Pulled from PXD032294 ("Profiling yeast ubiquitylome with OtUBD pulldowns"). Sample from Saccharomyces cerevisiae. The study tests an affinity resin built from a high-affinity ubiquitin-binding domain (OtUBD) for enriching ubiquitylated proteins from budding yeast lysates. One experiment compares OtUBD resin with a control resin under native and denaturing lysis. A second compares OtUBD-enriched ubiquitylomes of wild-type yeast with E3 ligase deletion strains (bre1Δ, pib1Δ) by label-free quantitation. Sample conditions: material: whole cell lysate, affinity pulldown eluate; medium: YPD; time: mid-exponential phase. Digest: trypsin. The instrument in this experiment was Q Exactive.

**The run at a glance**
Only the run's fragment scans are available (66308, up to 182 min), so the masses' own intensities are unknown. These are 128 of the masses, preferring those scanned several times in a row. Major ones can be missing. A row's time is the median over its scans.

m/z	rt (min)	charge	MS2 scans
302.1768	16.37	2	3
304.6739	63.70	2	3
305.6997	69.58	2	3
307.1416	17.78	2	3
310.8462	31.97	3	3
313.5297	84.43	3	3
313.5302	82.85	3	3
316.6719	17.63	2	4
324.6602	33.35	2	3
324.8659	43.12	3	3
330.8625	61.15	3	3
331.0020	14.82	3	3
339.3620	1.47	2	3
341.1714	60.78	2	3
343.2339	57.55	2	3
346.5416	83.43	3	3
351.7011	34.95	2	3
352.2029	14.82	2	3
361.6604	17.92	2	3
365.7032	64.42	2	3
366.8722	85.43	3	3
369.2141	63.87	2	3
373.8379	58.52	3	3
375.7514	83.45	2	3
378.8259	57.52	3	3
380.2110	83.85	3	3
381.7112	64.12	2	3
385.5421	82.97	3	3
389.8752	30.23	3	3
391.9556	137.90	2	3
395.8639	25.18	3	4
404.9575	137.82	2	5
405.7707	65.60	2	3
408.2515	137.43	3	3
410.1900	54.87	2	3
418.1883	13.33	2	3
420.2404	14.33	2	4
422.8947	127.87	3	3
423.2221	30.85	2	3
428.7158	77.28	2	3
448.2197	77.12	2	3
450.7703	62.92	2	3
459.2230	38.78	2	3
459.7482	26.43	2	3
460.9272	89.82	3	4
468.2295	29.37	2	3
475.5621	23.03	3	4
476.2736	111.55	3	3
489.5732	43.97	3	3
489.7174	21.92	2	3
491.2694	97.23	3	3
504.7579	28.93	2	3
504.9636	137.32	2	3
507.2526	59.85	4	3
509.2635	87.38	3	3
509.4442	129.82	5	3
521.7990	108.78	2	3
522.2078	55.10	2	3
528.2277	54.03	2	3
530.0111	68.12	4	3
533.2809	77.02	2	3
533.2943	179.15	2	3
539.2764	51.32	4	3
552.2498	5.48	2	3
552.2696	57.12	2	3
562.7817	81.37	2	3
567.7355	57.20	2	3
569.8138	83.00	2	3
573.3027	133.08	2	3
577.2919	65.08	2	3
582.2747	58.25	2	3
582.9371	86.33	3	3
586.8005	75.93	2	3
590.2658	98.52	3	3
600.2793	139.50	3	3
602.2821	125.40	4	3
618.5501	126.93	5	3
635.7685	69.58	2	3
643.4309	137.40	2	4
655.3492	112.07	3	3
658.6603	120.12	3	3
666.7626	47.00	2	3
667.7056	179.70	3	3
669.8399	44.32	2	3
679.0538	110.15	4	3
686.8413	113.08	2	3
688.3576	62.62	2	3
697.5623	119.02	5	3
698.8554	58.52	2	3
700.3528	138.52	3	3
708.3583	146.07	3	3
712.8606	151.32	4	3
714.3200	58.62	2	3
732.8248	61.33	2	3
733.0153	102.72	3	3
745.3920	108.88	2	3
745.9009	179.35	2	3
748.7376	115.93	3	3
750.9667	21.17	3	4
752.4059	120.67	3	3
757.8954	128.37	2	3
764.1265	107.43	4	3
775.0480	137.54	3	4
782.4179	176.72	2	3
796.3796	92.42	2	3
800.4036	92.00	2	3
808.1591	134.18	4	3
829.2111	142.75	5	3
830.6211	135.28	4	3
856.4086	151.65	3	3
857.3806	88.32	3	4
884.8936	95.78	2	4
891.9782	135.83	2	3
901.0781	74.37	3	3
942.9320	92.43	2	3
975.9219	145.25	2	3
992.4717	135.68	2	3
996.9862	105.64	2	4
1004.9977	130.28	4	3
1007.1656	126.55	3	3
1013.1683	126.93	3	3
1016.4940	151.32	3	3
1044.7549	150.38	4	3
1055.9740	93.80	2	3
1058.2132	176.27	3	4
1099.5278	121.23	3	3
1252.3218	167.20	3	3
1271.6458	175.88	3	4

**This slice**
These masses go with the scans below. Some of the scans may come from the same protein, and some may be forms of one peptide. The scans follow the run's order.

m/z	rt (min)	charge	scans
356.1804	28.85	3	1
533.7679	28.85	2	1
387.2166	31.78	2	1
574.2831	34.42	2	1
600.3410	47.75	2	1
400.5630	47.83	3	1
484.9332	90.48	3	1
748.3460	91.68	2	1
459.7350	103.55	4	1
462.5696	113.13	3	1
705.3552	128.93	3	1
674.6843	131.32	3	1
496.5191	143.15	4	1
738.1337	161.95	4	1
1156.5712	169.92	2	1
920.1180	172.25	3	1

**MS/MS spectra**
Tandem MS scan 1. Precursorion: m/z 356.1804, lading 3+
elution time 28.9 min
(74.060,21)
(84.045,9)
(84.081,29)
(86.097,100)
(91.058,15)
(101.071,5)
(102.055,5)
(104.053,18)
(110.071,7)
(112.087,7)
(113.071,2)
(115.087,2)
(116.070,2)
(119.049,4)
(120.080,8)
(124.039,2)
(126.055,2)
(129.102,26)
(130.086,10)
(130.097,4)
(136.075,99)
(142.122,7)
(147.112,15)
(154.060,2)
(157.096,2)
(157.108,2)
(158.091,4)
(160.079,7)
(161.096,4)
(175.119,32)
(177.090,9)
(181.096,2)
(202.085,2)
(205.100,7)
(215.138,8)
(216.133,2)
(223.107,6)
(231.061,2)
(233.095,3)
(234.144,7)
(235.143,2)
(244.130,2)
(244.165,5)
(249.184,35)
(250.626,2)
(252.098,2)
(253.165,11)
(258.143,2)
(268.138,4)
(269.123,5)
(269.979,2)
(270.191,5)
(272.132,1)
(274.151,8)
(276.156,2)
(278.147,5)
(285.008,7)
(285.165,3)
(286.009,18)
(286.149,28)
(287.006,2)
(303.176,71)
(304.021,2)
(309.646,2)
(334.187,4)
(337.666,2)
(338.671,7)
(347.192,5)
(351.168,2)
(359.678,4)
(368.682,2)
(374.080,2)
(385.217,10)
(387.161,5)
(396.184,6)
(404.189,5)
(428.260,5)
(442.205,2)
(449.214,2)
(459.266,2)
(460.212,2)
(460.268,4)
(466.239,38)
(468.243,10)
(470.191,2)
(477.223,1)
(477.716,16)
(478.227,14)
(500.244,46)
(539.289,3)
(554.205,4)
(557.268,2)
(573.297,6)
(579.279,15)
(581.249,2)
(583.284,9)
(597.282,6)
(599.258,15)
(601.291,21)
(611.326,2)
Possible peptides: {"LRDDTYQR": "99%"}
Protein: Protein AFG1 (AFG1, P32317)
Explained peaks: 175.119 is y1, 303.176 is y2, 466.239 is y3, 477.223 is y7 2+, 270.191 is b2, 385.217 is b3, 500.244 is b4, 250.626 is b4 2+, 601.291 is b5, 157.108 is y1-H2O, 158.091 is y1-NH3, 285.165 is y2-H2O, 286.149 is y2-NH3, 449.214 is y3-NH3, 253.165 is b2-NH3, 583.284 is b5-H2O, 573.297 is a5, 231.061 is internal DD, 272.132 is internal RD, 387.161 is internal RDD, 74.060 is immonium T, 84.045 is immonium Q-NH3, 86.097 is immonium L/I, 101.071 is immonium Q, 112.087 is immonium R-NH3, 136.075 is immonium Y

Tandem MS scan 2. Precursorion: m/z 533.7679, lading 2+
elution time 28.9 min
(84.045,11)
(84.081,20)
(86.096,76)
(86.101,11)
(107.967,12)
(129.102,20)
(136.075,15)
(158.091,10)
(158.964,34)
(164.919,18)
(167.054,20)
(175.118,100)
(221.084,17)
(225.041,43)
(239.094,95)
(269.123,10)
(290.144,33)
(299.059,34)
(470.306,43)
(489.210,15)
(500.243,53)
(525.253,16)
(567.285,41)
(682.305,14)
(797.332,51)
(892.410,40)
Possible peptides: {"LRDDTYQR": "99%"}
Protein: Protein AFG1 (AFG1, P32317)
Explained peaks: 175.118 is y1, 567.285 is y4, 682.305 is y5, 797.332 is y6, 500.243 is b4, 892.410 is b7, 158.091 is y1-NH3, 525.253 is precursor-NH3 2+, 84.045 is immonium Q-NH3, 86.096 is immonium L/I, 136.075 is immonium Y

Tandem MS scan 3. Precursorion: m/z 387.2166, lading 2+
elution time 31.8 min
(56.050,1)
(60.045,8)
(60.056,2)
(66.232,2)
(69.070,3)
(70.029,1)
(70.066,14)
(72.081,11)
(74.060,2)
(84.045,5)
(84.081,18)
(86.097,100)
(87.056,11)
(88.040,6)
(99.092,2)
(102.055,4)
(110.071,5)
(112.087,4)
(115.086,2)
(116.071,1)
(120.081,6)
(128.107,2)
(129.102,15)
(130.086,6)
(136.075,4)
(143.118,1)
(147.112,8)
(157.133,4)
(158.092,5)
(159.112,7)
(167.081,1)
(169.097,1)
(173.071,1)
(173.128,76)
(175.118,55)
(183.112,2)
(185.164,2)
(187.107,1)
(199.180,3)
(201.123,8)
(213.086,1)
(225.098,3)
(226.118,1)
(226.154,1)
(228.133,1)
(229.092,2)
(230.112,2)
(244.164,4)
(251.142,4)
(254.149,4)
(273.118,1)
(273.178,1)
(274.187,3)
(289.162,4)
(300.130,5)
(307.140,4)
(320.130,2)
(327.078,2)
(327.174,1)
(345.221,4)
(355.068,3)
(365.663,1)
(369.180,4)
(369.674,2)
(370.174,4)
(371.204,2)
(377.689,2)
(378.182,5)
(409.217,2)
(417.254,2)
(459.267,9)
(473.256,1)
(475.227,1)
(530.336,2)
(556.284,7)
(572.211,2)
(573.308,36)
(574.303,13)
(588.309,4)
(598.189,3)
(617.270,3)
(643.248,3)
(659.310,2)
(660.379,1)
Possible peptides: {"SLNNAVR": "98%"}
Protein: Proteasome component ECM29 (ECM29, P38737)
Explained peaks: 175.118 is y1, 274.187 is y2, 345.221 is y3, 459.267 is y4, 573.308 is y5, 201.123 is b2, 158.092 is y1-NH3, 556.284 is y5-NH3, 183.112 is b2-H2O, 60.045 is a1, 173.128 is a2, 228.133 is internal LN, 229.092 is internal NN, 300.130 is internal NNA, 72.081 is immonium V, 86.097 is immonium L/I, 87.056 is immonium N, 112.087 is immonium R-NH3

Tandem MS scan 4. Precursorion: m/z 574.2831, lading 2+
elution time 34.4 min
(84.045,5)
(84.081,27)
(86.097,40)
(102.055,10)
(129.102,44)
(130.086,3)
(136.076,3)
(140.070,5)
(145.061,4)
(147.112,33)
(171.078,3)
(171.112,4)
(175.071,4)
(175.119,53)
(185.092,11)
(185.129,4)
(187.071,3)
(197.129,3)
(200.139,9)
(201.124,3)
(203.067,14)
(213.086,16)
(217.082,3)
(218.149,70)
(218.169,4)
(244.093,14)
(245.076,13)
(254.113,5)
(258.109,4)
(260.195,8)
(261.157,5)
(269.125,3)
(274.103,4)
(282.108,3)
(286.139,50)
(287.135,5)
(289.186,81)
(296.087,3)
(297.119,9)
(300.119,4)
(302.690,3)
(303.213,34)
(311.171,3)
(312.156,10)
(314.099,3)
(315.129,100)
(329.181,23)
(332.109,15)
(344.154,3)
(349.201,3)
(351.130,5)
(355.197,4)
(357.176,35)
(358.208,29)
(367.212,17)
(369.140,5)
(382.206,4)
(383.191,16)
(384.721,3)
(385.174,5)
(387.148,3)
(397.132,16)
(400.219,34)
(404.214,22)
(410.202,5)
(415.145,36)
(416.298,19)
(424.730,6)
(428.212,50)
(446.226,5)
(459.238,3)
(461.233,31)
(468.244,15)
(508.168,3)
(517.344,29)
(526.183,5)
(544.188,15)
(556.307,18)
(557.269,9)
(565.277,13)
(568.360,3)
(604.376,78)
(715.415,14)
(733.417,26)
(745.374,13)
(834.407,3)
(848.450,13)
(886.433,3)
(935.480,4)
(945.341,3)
Possible peptides: {"(-17.03)-QTSDESTIKR": "99%"}
Protein: Proteasome component ECM29 (ECM29, P38737)
Explained peaks: 175.119 is y1, 303.213 is y2, 416.298 is y3, 517.344 is y4, 604.376 is y5, 302.690 is y5 2+, 733.417 is y6, 367.212 is y6 2+, 848.450 is y7, 424.730 is y7 2+, 935.480 is y8, 468.244 is y8 2+, 213.086 is b2, 300.119 is b3, 415.145 is b4, 544.188 is b5, 715.415 is y6-H2O, 358.208 is y6-H2O 2+, 459.238 is y8-H2O 2+, 282.108 is b3-H2O, 397.132 is b4-H2O, 526.183 is b5-H2O, 84.045 is a1, 185.092 is a2, 387.148 is a4, 565.277 is precursor-H2O 2+, 314.099 is internal SDE-H2O, 332.109 is internal SDE, 84.081 is immonium K-NH3, 86.097 is immonium L/I, 102.055 is immonium E

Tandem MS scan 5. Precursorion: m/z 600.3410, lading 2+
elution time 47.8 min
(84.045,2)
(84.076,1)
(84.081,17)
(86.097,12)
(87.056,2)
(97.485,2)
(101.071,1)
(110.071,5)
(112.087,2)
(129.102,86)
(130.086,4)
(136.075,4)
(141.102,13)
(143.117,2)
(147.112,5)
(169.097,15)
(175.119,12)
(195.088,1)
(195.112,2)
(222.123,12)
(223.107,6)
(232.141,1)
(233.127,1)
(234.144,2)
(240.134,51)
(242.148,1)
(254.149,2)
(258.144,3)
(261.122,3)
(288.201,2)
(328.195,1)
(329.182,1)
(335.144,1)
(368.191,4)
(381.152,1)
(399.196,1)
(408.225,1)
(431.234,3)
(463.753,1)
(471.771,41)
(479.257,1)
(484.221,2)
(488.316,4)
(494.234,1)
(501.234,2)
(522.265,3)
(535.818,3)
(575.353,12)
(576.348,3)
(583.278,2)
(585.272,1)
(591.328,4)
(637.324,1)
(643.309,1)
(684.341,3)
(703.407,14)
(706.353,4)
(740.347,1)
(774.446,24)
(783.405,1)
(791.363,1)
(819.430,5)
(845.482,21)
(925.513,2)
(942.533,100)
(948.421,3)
Possible peptides: {"EKPAAQSSLLR": "99%"}
Protein: Dolichyl-phosphate-mannose--protein mannosyltransferase 2 (PMT2, P31382)
Explained peaks: 175.119 is y1, 288.201 is y2, 488.316 is y4, 575.353 is y5, 703.407 is y6, 774.446 is y7, 845.482 is y8, 942.533 is y9, 471.771 is y9 2+, 535.818 is y10 2+, 258.144 is b2, 925.513 is y9-NH3, 240.134 is b2-H2O, 408.225 is b4-H2O, 479.257 is b5-H2O, 591.328 is precursor-H2O 2+, 141.102 is internal PA-CO, 169.097 is internal PA, 368.191 is internal PAAQ, 84.045 is immonium E-H2O, 84.081 is immonium K-NH3, 86.097 is immonium L/I, 101.071 is immonium Q, 112.087 is immonium R-NH3

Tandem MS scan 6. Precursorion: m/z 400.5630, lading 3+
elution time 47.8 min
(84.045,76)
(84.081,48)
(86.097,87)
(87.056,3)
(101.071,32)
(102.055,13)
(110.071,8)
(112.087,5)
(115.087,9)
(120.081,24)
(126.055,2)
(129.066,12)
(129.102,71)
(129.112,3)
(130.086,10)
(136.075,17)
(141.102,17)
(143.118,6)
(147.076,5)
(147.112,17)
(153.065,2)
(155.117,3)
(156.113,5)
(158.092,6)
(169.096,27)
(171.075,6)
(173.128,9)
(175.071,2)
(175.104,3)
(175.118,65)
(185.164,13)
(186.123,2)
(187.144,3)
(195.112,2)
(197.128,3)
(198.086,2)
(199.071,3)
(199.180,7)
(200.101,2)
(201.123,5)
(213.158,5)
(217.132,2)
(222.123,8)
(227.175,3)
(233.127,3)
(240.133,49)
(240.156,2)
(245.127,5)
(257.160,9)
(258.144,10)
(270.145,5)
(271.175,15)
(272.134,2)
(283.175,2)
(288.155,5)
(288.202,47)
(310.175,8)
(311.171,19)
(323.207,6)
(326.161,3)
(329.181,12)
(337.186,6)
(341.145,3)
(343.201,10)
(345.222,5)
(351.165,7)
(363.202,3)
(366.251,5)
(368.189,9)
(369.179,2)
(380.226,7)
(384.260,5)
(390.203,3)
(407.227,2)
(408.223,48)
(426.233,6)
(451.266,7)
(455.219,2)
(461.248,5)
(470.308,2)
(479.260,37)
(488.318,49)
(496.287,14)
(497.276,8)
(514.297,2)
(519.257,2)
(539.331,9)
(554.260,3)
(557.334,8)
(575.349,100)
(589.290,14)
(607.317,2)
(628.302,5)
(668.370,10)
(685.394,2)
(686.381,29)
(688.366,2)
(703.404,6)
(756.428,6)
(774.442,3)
The same neutral mass as scan 5, at another charge and at about the same time. Recurring here: scan 5's b2, y1, y2, y4, y5, y6 and y7.
Possible peptides: {"EKPAAQSSLLR": "99%"}
Protein: Dolichyl-phosphate-mannose--protein mannosyltransferase 2 (PMT2, P31382)
Explained peaks: 175.118 is y1, 288.202 is y2, 488.318 is y4, 575.349 is y5, 703.404 is y6, 774.442 is y7, 258.144 is b2, 426.233 is b4, 158.092 is y1-NH3, 271.175 is y2-NH3, 384.260 is y3-NH3, 470.308 is y4-H2O, 557.334 is y5-H2O, 685.394 is y6-H2O, 686.381 is y6-NH3, 343.201 is y6-H2O 2+, 756.428 is y7-H2O, 240.133 is b2-H2O, 337.186 is b3-H2O, 169.096 is b3-H2O 2+, 408.223 is b4-H2O, 479.260 is b5-H2O, 607.317 is b6-H2O, 102.055 is a1, 147.076 is internal SS-CO, 173.128 is internal SL-CO, 175.071 is internal SS, 199.180 is internal LL-CO, 200.101 is internal AQ, 201.123 is internal SL, 227.175 is internal LL, 270.145 is internal SSL-H2O, 288.155 is internal SSL, 368.189 is internal PAAQ, 84.045 is immonium E-H2O, 84.081 is immonium K-NH3, 86.097 is immonium L/I, 101.071 is immonium Q, 112.087 is immonium R-NH3, 129.112 is immonium R

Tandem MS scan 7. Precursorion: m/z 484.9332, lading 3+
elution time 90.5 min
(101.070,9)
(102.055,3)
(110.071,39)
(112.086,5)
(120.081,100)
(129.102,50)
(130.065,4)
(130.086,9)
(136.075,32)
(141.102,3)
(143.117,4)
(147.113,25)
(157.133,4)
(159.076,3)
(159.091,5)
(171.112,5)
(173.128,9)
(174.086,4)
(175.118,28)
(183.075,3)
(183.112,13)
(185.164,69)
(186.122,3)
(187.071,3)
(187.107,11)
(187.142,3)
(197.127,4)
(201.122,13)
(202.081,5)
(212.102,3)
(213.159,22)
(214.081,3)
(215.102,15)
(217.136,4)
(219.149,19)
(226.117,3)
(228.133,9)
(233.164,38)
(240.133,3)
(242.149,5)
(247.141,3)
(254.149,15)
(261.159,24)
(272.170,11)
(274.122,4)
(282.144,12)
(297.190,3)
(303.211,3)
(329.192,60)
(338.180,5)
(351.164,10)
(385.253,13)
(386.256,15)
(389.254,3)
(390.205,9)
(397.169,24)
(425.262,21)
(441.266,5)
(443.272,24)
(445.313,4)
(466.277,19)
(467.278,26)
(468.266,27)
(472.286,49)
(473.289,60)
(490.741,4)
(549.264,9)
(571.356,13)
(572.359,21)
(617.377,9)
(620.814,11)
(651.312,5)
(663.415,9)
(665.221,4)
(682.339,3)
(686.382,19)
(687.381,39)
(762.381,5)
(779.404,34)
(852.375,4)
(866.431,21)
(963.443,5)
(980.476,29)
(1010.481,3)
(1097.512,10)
Possible peptides: {"VIFLNSPTDYRK": "99%"}
Protein: Protein AFG1 (AFG1, P32317)
Explained peaks: 147.113 is y1, 303.211 is y2, 466.277 is y3, 682.339 is y5, 779.404 is y6, 390.205 is y6 2+, 866.431 is y7, 980.476 is y8, 490.741 is y8 2+, 620.814 is y10 2+, 213.159 is b2, 129.102 is y1-H2O, 130.086 is y1-NH3, 762.381 is y6-NH3, 963.443 is y8-NH3, 185.164 is a2, 112.086 is immonium R-NH3, 120.081 is immonium F, 136.075 is immonium Y

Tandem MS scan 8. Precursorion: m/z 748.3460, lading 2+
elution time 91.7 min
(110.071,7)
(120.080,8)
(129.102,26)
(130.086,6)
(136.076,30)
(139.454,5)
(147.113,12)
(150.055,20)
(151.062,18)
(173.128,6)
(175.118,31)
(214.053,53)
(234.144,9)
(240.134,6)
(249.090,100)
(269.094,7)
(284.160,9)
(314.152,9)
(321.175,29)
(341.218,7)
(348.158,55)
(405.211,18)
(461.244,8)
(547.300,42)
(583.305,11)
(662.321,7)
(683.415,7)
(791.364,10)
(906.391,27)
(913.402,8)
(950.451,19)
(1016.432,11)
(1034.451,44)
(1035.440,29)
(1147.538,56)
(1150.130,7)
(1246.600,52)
Possible peptides: {"TM(+15.99)VIQDEDWSVR via the M+1 peak": "99%"}
Protein: Proteasome component ECM29 (ECM29, P38737)
Explained peaks: 175.118 is y1, 547.300 is y4, 662.321 is y5, 791.364 is y6, 906.391 is y7, 1034.451 is y8, 1147.538 is y9, 1246.600 is y10, 249.090 is b2, 348.158 is b3, 461.244 is b4, 1016.432 is y8-H2O, 284.160 is b3-CH4SO, 341.218 is internal VIQ

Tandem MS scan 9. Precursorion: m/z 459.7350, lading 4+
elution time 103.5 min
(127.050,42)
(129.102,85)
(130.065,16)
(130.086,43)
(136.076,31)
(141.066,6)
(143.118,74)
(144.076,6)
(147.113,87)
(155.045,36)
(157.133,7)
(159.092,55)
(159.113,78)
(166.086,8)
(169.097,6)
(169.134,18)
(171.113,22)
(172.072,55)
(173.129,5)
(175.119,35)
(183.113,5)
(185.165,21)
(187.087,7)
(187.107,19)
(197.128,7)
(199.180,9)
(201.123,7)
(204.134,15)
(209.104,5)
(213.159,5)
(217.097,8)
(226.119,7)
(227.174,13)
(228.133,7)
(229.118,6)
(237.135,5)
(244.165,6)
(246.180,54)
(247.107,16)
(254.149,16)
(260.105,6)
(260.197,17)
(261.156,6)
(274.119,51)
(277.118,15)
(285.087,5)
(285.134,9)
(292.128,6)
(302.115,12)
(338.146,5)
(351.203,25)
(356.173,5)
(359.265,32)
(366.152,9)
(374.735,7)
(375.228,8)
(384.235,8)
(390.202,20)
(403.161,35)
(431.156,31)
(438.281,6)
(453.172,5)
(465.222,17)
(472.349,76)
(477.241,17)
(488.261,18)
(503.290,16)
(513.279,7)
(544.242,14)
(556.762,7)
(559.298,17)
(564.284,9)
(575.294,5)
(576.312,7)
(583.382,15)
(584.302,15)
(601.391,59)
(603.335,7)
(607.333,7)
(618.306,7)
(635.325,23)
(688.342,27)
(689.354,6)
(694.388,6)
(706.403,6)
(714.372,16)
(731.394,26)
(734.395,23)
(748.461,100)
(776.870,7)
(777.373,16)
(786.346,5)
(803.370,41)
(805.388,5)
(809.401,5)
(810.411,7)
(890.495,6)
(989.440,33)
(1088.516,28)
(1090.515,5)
Possible peptides: {"IGINNHVVWDEAHFGK": "99%"}
Protein: Dolichyl-phosphate-mannose--protein mannosyltransferase 2 (PMT2, P31382)
Explained peaks: 147.113 is y1, 204.134 is y2, 351.203 is y3, 488.261 is y4, 559.298 is y5, 187.107 is y5 3+, 688.342 is y6, 803.370 is y7, 989.440 is y8, 1088.516 is y9, 776.870 is y13 2+, 171.113 is b2, 129.102 is y1-H2O, 130.086 is y1-NH3, 786.346 is y7-NH3, 143.118 is a2, 338.146 is internal EAH, 356.173 is internal AHF, 366.152 is internal NNH, 431.156 is internal WDE, 453.172 is internal DEAH, 465.222 is internal NNHV, 159.092 is immonium W

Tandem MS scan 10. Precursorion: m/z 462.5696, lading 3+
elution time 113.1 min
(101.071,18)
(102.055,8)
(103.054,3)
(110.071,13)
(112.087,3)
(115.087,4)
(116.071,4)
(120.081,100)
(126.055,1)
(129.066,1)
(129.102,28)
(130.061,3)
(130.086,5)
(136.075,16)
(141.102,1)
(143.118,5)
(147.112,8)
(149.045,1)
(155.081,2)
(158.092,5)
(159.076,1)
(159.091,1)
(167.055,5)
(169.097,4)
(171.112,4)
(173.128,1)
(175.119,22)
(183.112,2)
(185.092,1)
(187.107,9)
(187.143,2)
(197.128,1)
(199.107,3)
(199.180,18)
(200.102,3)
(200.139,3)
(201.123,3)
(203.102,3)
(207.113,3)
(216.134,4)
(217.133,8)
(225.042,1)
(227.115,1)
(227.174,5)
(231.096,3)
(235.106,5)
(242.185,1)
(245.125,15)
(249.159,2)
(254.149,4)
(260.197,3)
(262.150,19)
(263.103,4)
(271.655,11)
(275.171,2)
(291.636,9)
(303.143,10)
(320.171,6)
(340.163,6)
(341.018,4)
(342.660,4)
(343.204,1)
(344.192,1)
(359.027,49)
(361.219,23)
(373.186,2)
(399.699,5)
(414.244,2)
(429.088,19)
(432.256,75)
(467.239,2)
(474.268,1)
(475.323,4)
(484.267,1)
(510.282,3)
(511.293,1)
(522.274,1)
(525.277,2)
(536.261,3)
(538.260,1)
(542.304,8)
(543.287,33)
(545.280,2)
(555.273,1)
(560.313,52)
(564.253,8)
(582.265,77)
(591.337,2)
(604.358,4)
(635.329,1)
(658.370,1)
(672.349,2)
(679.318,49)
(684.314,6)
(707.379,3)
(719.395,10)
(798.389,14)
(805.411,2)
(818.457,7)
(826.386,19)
Possible peptides: {"YRFDPFQAVSR": "99%"}
Protein: Proteasome component ECM29 (ECM29, P38737)
Explained peaks: 175.119 is y1, 262.150 is y2, 361.219 is y3, 432.256 is y4, 560.313 is y5, 707.379 is y6, 320.171 is b2, 467.239 is b3, 582.265 is b4, 291.636 is b4 2+, 679.318 is b5, 340.163 is b5 2+, 826.386 is b6, 158.092 is y1-NH3, 245.125 is y2-NH3, 343.204 is y3-H2O, 344.192 is y3-NH3, 414.244 is y4-H2O, 542.304 is y5-H2O, 543.287 is y5-NH3, 271.655 is y5-H2O 2+, 303.143 is b2-NH3, 564.253 is b4-H2O, 798.389 is a6, 143.118 is internal AV-CO, 169.097 is internal VS-H2O, 171.112 is internal AV, 187.107 is internal VS, 200.102 is internal QA, 235.106 is internal FD-CO, 263.103 is internal FD, 373.186 is internal PFQ, 101.071 is immonium Q, 112.087 is immonium R-NH3, 120.081 is immonium F, 136.075 is immonium Y

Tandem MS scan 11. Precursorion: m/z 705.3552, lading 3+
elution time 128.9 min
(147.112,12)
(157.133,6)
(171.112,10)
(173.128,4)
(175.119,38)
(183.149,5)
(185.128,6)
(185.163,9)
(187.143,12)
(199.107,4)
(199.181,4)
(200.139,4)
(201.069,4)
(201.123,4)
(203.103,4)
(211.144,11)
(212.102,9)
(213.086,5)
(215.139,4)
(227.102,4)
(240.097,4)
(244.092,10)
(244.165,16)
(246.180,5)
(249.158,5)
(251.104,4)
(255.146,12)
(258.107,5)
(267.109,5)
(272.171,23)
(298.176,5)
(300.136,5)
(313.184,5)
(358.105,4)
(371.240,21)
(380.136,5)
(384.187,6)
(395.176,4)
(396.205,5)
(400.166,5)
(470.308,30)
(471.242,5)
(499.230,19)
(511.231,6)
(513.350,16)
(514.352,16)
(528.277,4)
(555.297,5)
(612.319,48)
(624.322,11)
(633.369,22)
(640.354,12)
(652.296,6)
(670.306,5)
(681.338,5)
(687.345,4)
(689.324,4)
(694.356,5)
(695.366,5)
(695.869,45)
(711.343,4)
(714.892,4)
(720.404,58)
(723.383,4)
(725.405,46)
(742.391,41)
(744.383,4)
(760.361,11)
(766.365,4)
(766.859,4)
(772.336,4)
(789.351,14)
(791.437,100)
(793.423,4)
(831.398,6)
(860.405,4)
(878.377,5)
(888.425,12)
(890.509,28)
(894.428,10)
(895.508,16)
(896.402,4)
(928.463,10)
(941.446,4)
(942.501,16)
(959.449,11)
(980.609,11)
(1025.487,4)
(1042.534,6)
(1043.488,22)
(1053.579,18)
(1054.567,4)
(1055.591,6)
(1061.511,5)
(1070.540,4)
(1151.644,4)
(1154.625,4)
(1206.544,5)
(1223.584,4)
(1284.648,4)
Possible peptides: {"IAQSQTMAETYVASYVVPR": "99%"}
Protein: Proteasome component ECM29 (ECM29, P38737)
Explained peaks: 175.119 is y1, 272.171 is y2, 371.240 is y3, 470.308 is y4, 633.369 is y5, 720.404 is y6, 791.437 is y7, 890.509 is y8, 1053.579 is y9, 1154.625 is y10, 185.128 is b2, 313.184 is b3, 528.277 is b5, 760.361 is b7, 831.398 is b8, 255.146 is y2-NH3, 1043.488 is b10-H2O, 1206.544 is b11-H2O, 157.133 is a2

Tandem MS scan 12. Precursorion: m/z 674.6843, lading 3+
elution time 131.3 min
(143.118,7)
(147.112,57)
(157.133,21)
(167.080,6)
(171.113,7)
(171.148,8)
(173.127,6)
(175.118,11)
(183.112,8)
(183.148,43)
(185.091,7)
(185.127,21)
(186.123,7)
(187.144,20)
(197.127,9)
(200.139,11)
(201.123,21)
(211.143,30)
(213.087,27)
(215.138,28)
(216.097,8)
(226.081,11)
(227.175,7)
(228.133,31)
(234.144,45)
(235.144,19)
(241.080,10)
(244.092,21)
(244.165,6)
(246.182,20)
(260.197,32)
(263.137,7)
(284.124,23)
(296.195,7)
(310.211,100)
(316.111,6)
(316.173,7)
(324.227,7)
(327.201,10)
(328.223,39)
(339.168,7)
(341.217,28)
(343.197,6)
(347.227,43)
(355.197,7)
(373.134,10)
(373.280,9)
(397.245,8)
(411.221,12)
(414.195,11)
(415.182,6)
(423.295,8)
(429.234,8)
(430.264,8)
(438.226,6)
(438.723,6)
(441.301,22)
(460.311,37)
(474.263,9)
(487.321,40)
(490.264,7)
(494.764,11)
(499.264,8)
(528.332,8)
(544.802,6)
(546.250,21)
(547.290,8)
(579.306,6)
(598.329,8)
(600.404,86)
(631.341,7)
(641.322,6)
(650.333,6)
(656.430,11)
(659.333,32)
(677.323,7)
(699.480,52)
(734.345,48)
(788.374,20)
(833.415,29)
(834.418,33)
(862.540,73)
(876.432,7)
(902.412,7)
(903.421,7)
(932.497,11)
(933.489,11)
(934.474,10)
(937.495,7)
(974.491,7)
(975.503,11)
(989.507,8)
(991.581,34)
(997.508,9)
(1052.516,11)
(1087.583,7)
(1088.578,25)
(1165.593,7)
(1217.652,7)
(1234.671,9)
Possible peptides: {"SSKENIENEEYVINLLK": "99%"}
Protein: Proteasome component ECM29 (ECM29, P38737)
Explained peaks: 147.112 is y1, 260.197 is y2, 373.280 is y3, 187.144 is y3 2+, 487.321 is y4, 244.165 is y4 2+, 600.404 is y5, 699.480 is y6, 862.540 is y7, 991.581 is y8, 1234.671 is y10, 546.250 is b5, 659.333 is b6, 788.374 is b7, 902.412 is b8, 1217.652 is y10-NH3, 414.195 is b4-H2O, 415.182 is b4-NH3, 641.322 is b6-H2O, 631.341 is a6, 327.201 is internal VIN, 341.217 is internal INL, 373.134 is internal ENE, 490.264 is internal YVIN, 903.421 is b8 M+1

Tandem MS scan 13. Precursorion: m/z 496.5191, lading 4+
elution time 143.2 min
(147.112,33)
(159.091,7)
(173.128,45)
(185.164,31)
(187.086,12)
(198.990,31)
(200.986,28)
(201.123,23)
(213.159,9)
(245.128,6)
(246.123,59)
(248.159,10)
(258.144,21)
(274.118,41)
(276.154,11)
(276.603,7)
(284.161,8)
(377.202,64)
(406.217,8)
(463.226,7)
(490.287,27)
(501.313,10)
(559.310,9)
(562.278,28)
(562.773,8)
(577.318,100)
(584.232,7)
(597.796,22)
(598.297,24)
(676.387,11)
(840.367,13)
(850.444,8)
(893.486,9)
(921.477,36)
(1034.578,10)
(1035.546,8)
Possible peptides: {"SWDGKEHIVAALVSLTEK": "99%"}
Protein: Proteasome component ECM29 (ECM29, P38737)
Explained peaks: 147.112 is y1, 276.154 is y2, 377.202 is y3, 490.287 is y4, 577.318 is y5, 676.387 is y6, 274.118 is b2, 840.367 is b7, 562.278 is b10 2+, 597.796 is b11 2+, 258.144 is y2-H2O, 559.310 is y5-H2O, 246.123 is a2, 173.128 is internal SL-CO, 185.164 is internal IV-CO, 201.123 is internal SL, 213.159 is internal IV, 159.091 is immonium W, 598.297 is b11 2+ M+1

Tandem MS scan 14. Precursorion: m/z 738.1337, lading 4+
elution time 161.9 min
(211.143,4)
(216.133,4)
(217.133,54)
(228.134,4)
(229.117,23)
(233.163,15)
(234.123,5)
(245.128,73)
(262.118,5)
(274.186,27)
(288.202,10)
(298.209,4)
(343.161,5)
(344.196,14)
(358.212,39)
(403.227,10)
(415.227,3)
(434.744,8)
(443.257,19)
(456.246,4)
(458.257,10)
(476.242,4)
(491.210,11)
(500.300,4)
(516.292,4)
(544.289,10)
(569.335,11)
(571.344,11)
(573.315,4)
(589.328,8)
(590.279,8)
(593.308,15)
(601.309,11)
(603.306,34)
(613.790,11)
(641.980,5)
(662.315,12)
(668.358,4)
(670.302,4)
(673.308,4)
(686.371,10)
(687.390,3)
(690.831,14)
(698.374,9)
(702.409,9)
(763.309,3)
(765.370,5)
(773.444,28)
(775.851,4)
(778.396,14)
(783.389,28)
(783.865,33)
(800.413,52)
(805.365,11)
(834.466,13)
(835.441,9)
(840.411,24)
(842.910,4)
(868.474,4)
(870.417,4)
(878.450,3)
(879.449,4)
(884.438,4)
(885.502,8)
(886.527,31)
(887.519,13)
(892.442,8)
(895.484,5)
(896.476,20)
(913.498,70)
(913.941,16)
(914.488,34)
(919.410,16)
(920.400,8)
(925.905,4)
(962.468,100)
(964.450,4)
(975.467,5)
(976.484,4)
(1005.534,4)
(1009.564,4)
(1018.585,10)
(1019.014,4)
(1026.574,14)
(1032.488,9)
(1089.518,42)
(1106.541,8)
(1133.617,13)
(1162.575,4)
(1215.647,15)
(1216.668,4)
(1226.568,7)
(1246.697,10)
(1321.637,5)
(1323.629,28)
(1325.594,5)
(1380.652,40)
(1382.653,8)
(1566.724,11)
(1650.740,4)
Possible peptides: {"SKEILDNILPFLWGPHGLNSDAEEVR": "99%"}
Protein: Proteasome component ECM29 (ECM29, P38737)
Explained peaks: 274.186 is y2, 403.227 is y3, 603.306 is y5, 805.365 is y7, 919.410 is y8, 1032.488 is y9, 1089.518 is y10, 1226.568 is y11, 613.790 is y11 2+, 1323.629 is y12, 662.315 is y12 2+, 1380.652 is y13, 690.831 is y13 2+, 1566.724 is y14, 783.865 is y14 2+, 840.411 is y15 2+, 913.941 is y16 2+, 962.468 is y17 2+, 641.980 is y17 3+, 1019.014 is y18 2+, 216.133 is b2, 458.257 is b4, 571.344 is b5, 686.371 is b6, 800.413 is b7, 913.498 is b8, 1026.574 is b9, 668.358 is b6-H2O, 783.389 is b7-NH3, 895.484 is b8-H2O, 896.476 is b8-NH3, 1009.564 is b9-NH3, 885.502 is a8, 211.143 is internal LP, 217.133 is internal PF-CO, 228.134 is internal NI, 229.117 is internal LD, 245.128 is internal PF, 343.161 is internal LDN, 358.212 is internal LPF, 456.246 is internal ILDN, 544.289 is internal PFLW, 601.309 is internal PFLWG

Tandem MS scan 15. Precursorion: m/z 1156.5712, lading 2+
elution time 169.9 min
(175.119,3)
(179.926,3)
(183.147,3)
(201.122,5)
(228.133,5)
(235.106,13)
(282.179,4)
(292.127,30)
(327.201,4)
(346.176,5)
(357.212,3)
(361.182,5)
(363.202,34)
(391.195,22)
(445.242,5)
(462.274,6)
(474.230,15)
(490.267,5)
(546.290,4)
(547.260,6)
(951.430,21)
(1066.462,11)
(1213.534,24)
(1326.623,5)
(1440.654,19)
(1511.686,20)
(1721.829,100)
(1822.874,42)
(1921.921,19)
Possible peptides: {"YAGVVTPLANLFDEFQWGER": "99%"}
Protein: Putative magnesium-dependent phosphatase YER134C (YER134C, P40081)
Explained peaks: 175.119 is y1, 361.182 is y3, 547.260 is y4, 951.430 is y7, 1066.462 is y8, 1213.534 is y9, 1326.623 is y10, 1440.654 is y11, 1511.686 is y12, 1721.829 is y14, 1822.874 is y15, 1921.921 is y16, 235.106 is b2, 292.127 is b3, 391.195 is b4, 490.267 is b5, 363.202 is a4, 201.122 is internal VT, 228.133 is internal NL, 282.179 is internal PLA, 327.201 is internal AGVV, 357.212 is internal GVVT

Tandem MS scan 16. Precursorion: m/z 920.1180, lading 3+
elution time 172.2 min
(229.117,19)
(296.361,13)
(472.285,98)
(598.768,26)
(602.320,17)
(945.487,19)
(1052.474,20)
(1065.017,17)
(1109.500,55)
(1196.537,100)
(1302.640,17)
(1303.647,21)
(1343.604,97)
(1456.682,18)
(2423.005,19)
Possible peptides: {"FPATNVTTILDEIFSGC(+45.99)DSTKPSLR": "90%"}
Protein: Proteasome component ECM29 (ECM29, P38737)
Explained peaks: 472.285 is y4, 1052.474 is y9, 1109.500 is y10, 1196.537 is y11, 598.768 is y11 2+, 1343.604 is y12, 1456.682 is y13, 1065.017 is y19 2+, 945.487 is b9, 1302.640 is b12, 229.117 is internal LD, 1303.647 is b12 M+1

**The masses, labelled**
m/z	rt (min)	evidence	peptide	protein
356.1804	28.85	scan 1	LRDDTYQR	AFG1
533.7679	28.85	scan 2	LRDDTYQR	AFG1
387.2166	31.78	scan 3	SLNNAVR	ECM29
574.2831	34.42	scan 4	(-17.03)-QTSDESTIKR	ECM29
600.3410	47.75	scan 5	EKPAAQSSLLR	PMT2
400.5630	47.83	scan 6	EKPAAQSSLLR	PMT2
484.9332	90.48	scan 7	VIFLNSPTDYRK	AFG1
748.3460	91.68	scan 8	TM(+15.99)VIQDEDWSVR via the M+1 peak	ECM29
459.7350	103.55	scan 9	IGINNHVVWDEAHFGK	PMT2
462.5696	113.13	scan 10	YRFDPFQAVSR	ECM29
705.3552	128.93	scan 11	IAQSQTMAETYVASYVVPR	ECM29
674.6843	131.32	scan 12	SSKENIENEEYVINLLK	ECM29
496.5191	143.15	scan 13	SWDGKEHIVAALVSLTEK	ECM29
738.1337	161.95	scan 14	SKEILDNILPFLWGPHGLNSDAEEVR	ECM29
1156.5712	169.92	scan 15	YAGVVTPLANLFDEFQWGER	YER134C
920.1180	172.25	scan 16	FPATNVTTILDEIFSGC(+45.99)DSTKPSLR	ECM29

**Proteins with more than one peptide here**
- Scans 1, 2 and 7: 2 peptides of Protein AFG1 (AFG1, P32317). These scans cover residues 49-56 and 268-279 of its 509 residues.
- Scans 3, 4, 8, 10, 11, 12, 13, 14 and 16: 9 peptides of Proteasome component ECM29 (ECM29, P38737). These scans cover residues 614-620, 636-647, 773-791, 942-966, 1149-1159, 1270-1295, 1603-1620, 1698-1707 and 1718-1734 of its 1868 residues.
- Scans 5, 6 and 9: 2 peptides of Dolichyl-phosphate-mannose--protein mannosyltransferase 2 (PMT2, P31382). These scans cover residues 51-61 and 83-98 of its 759 residues.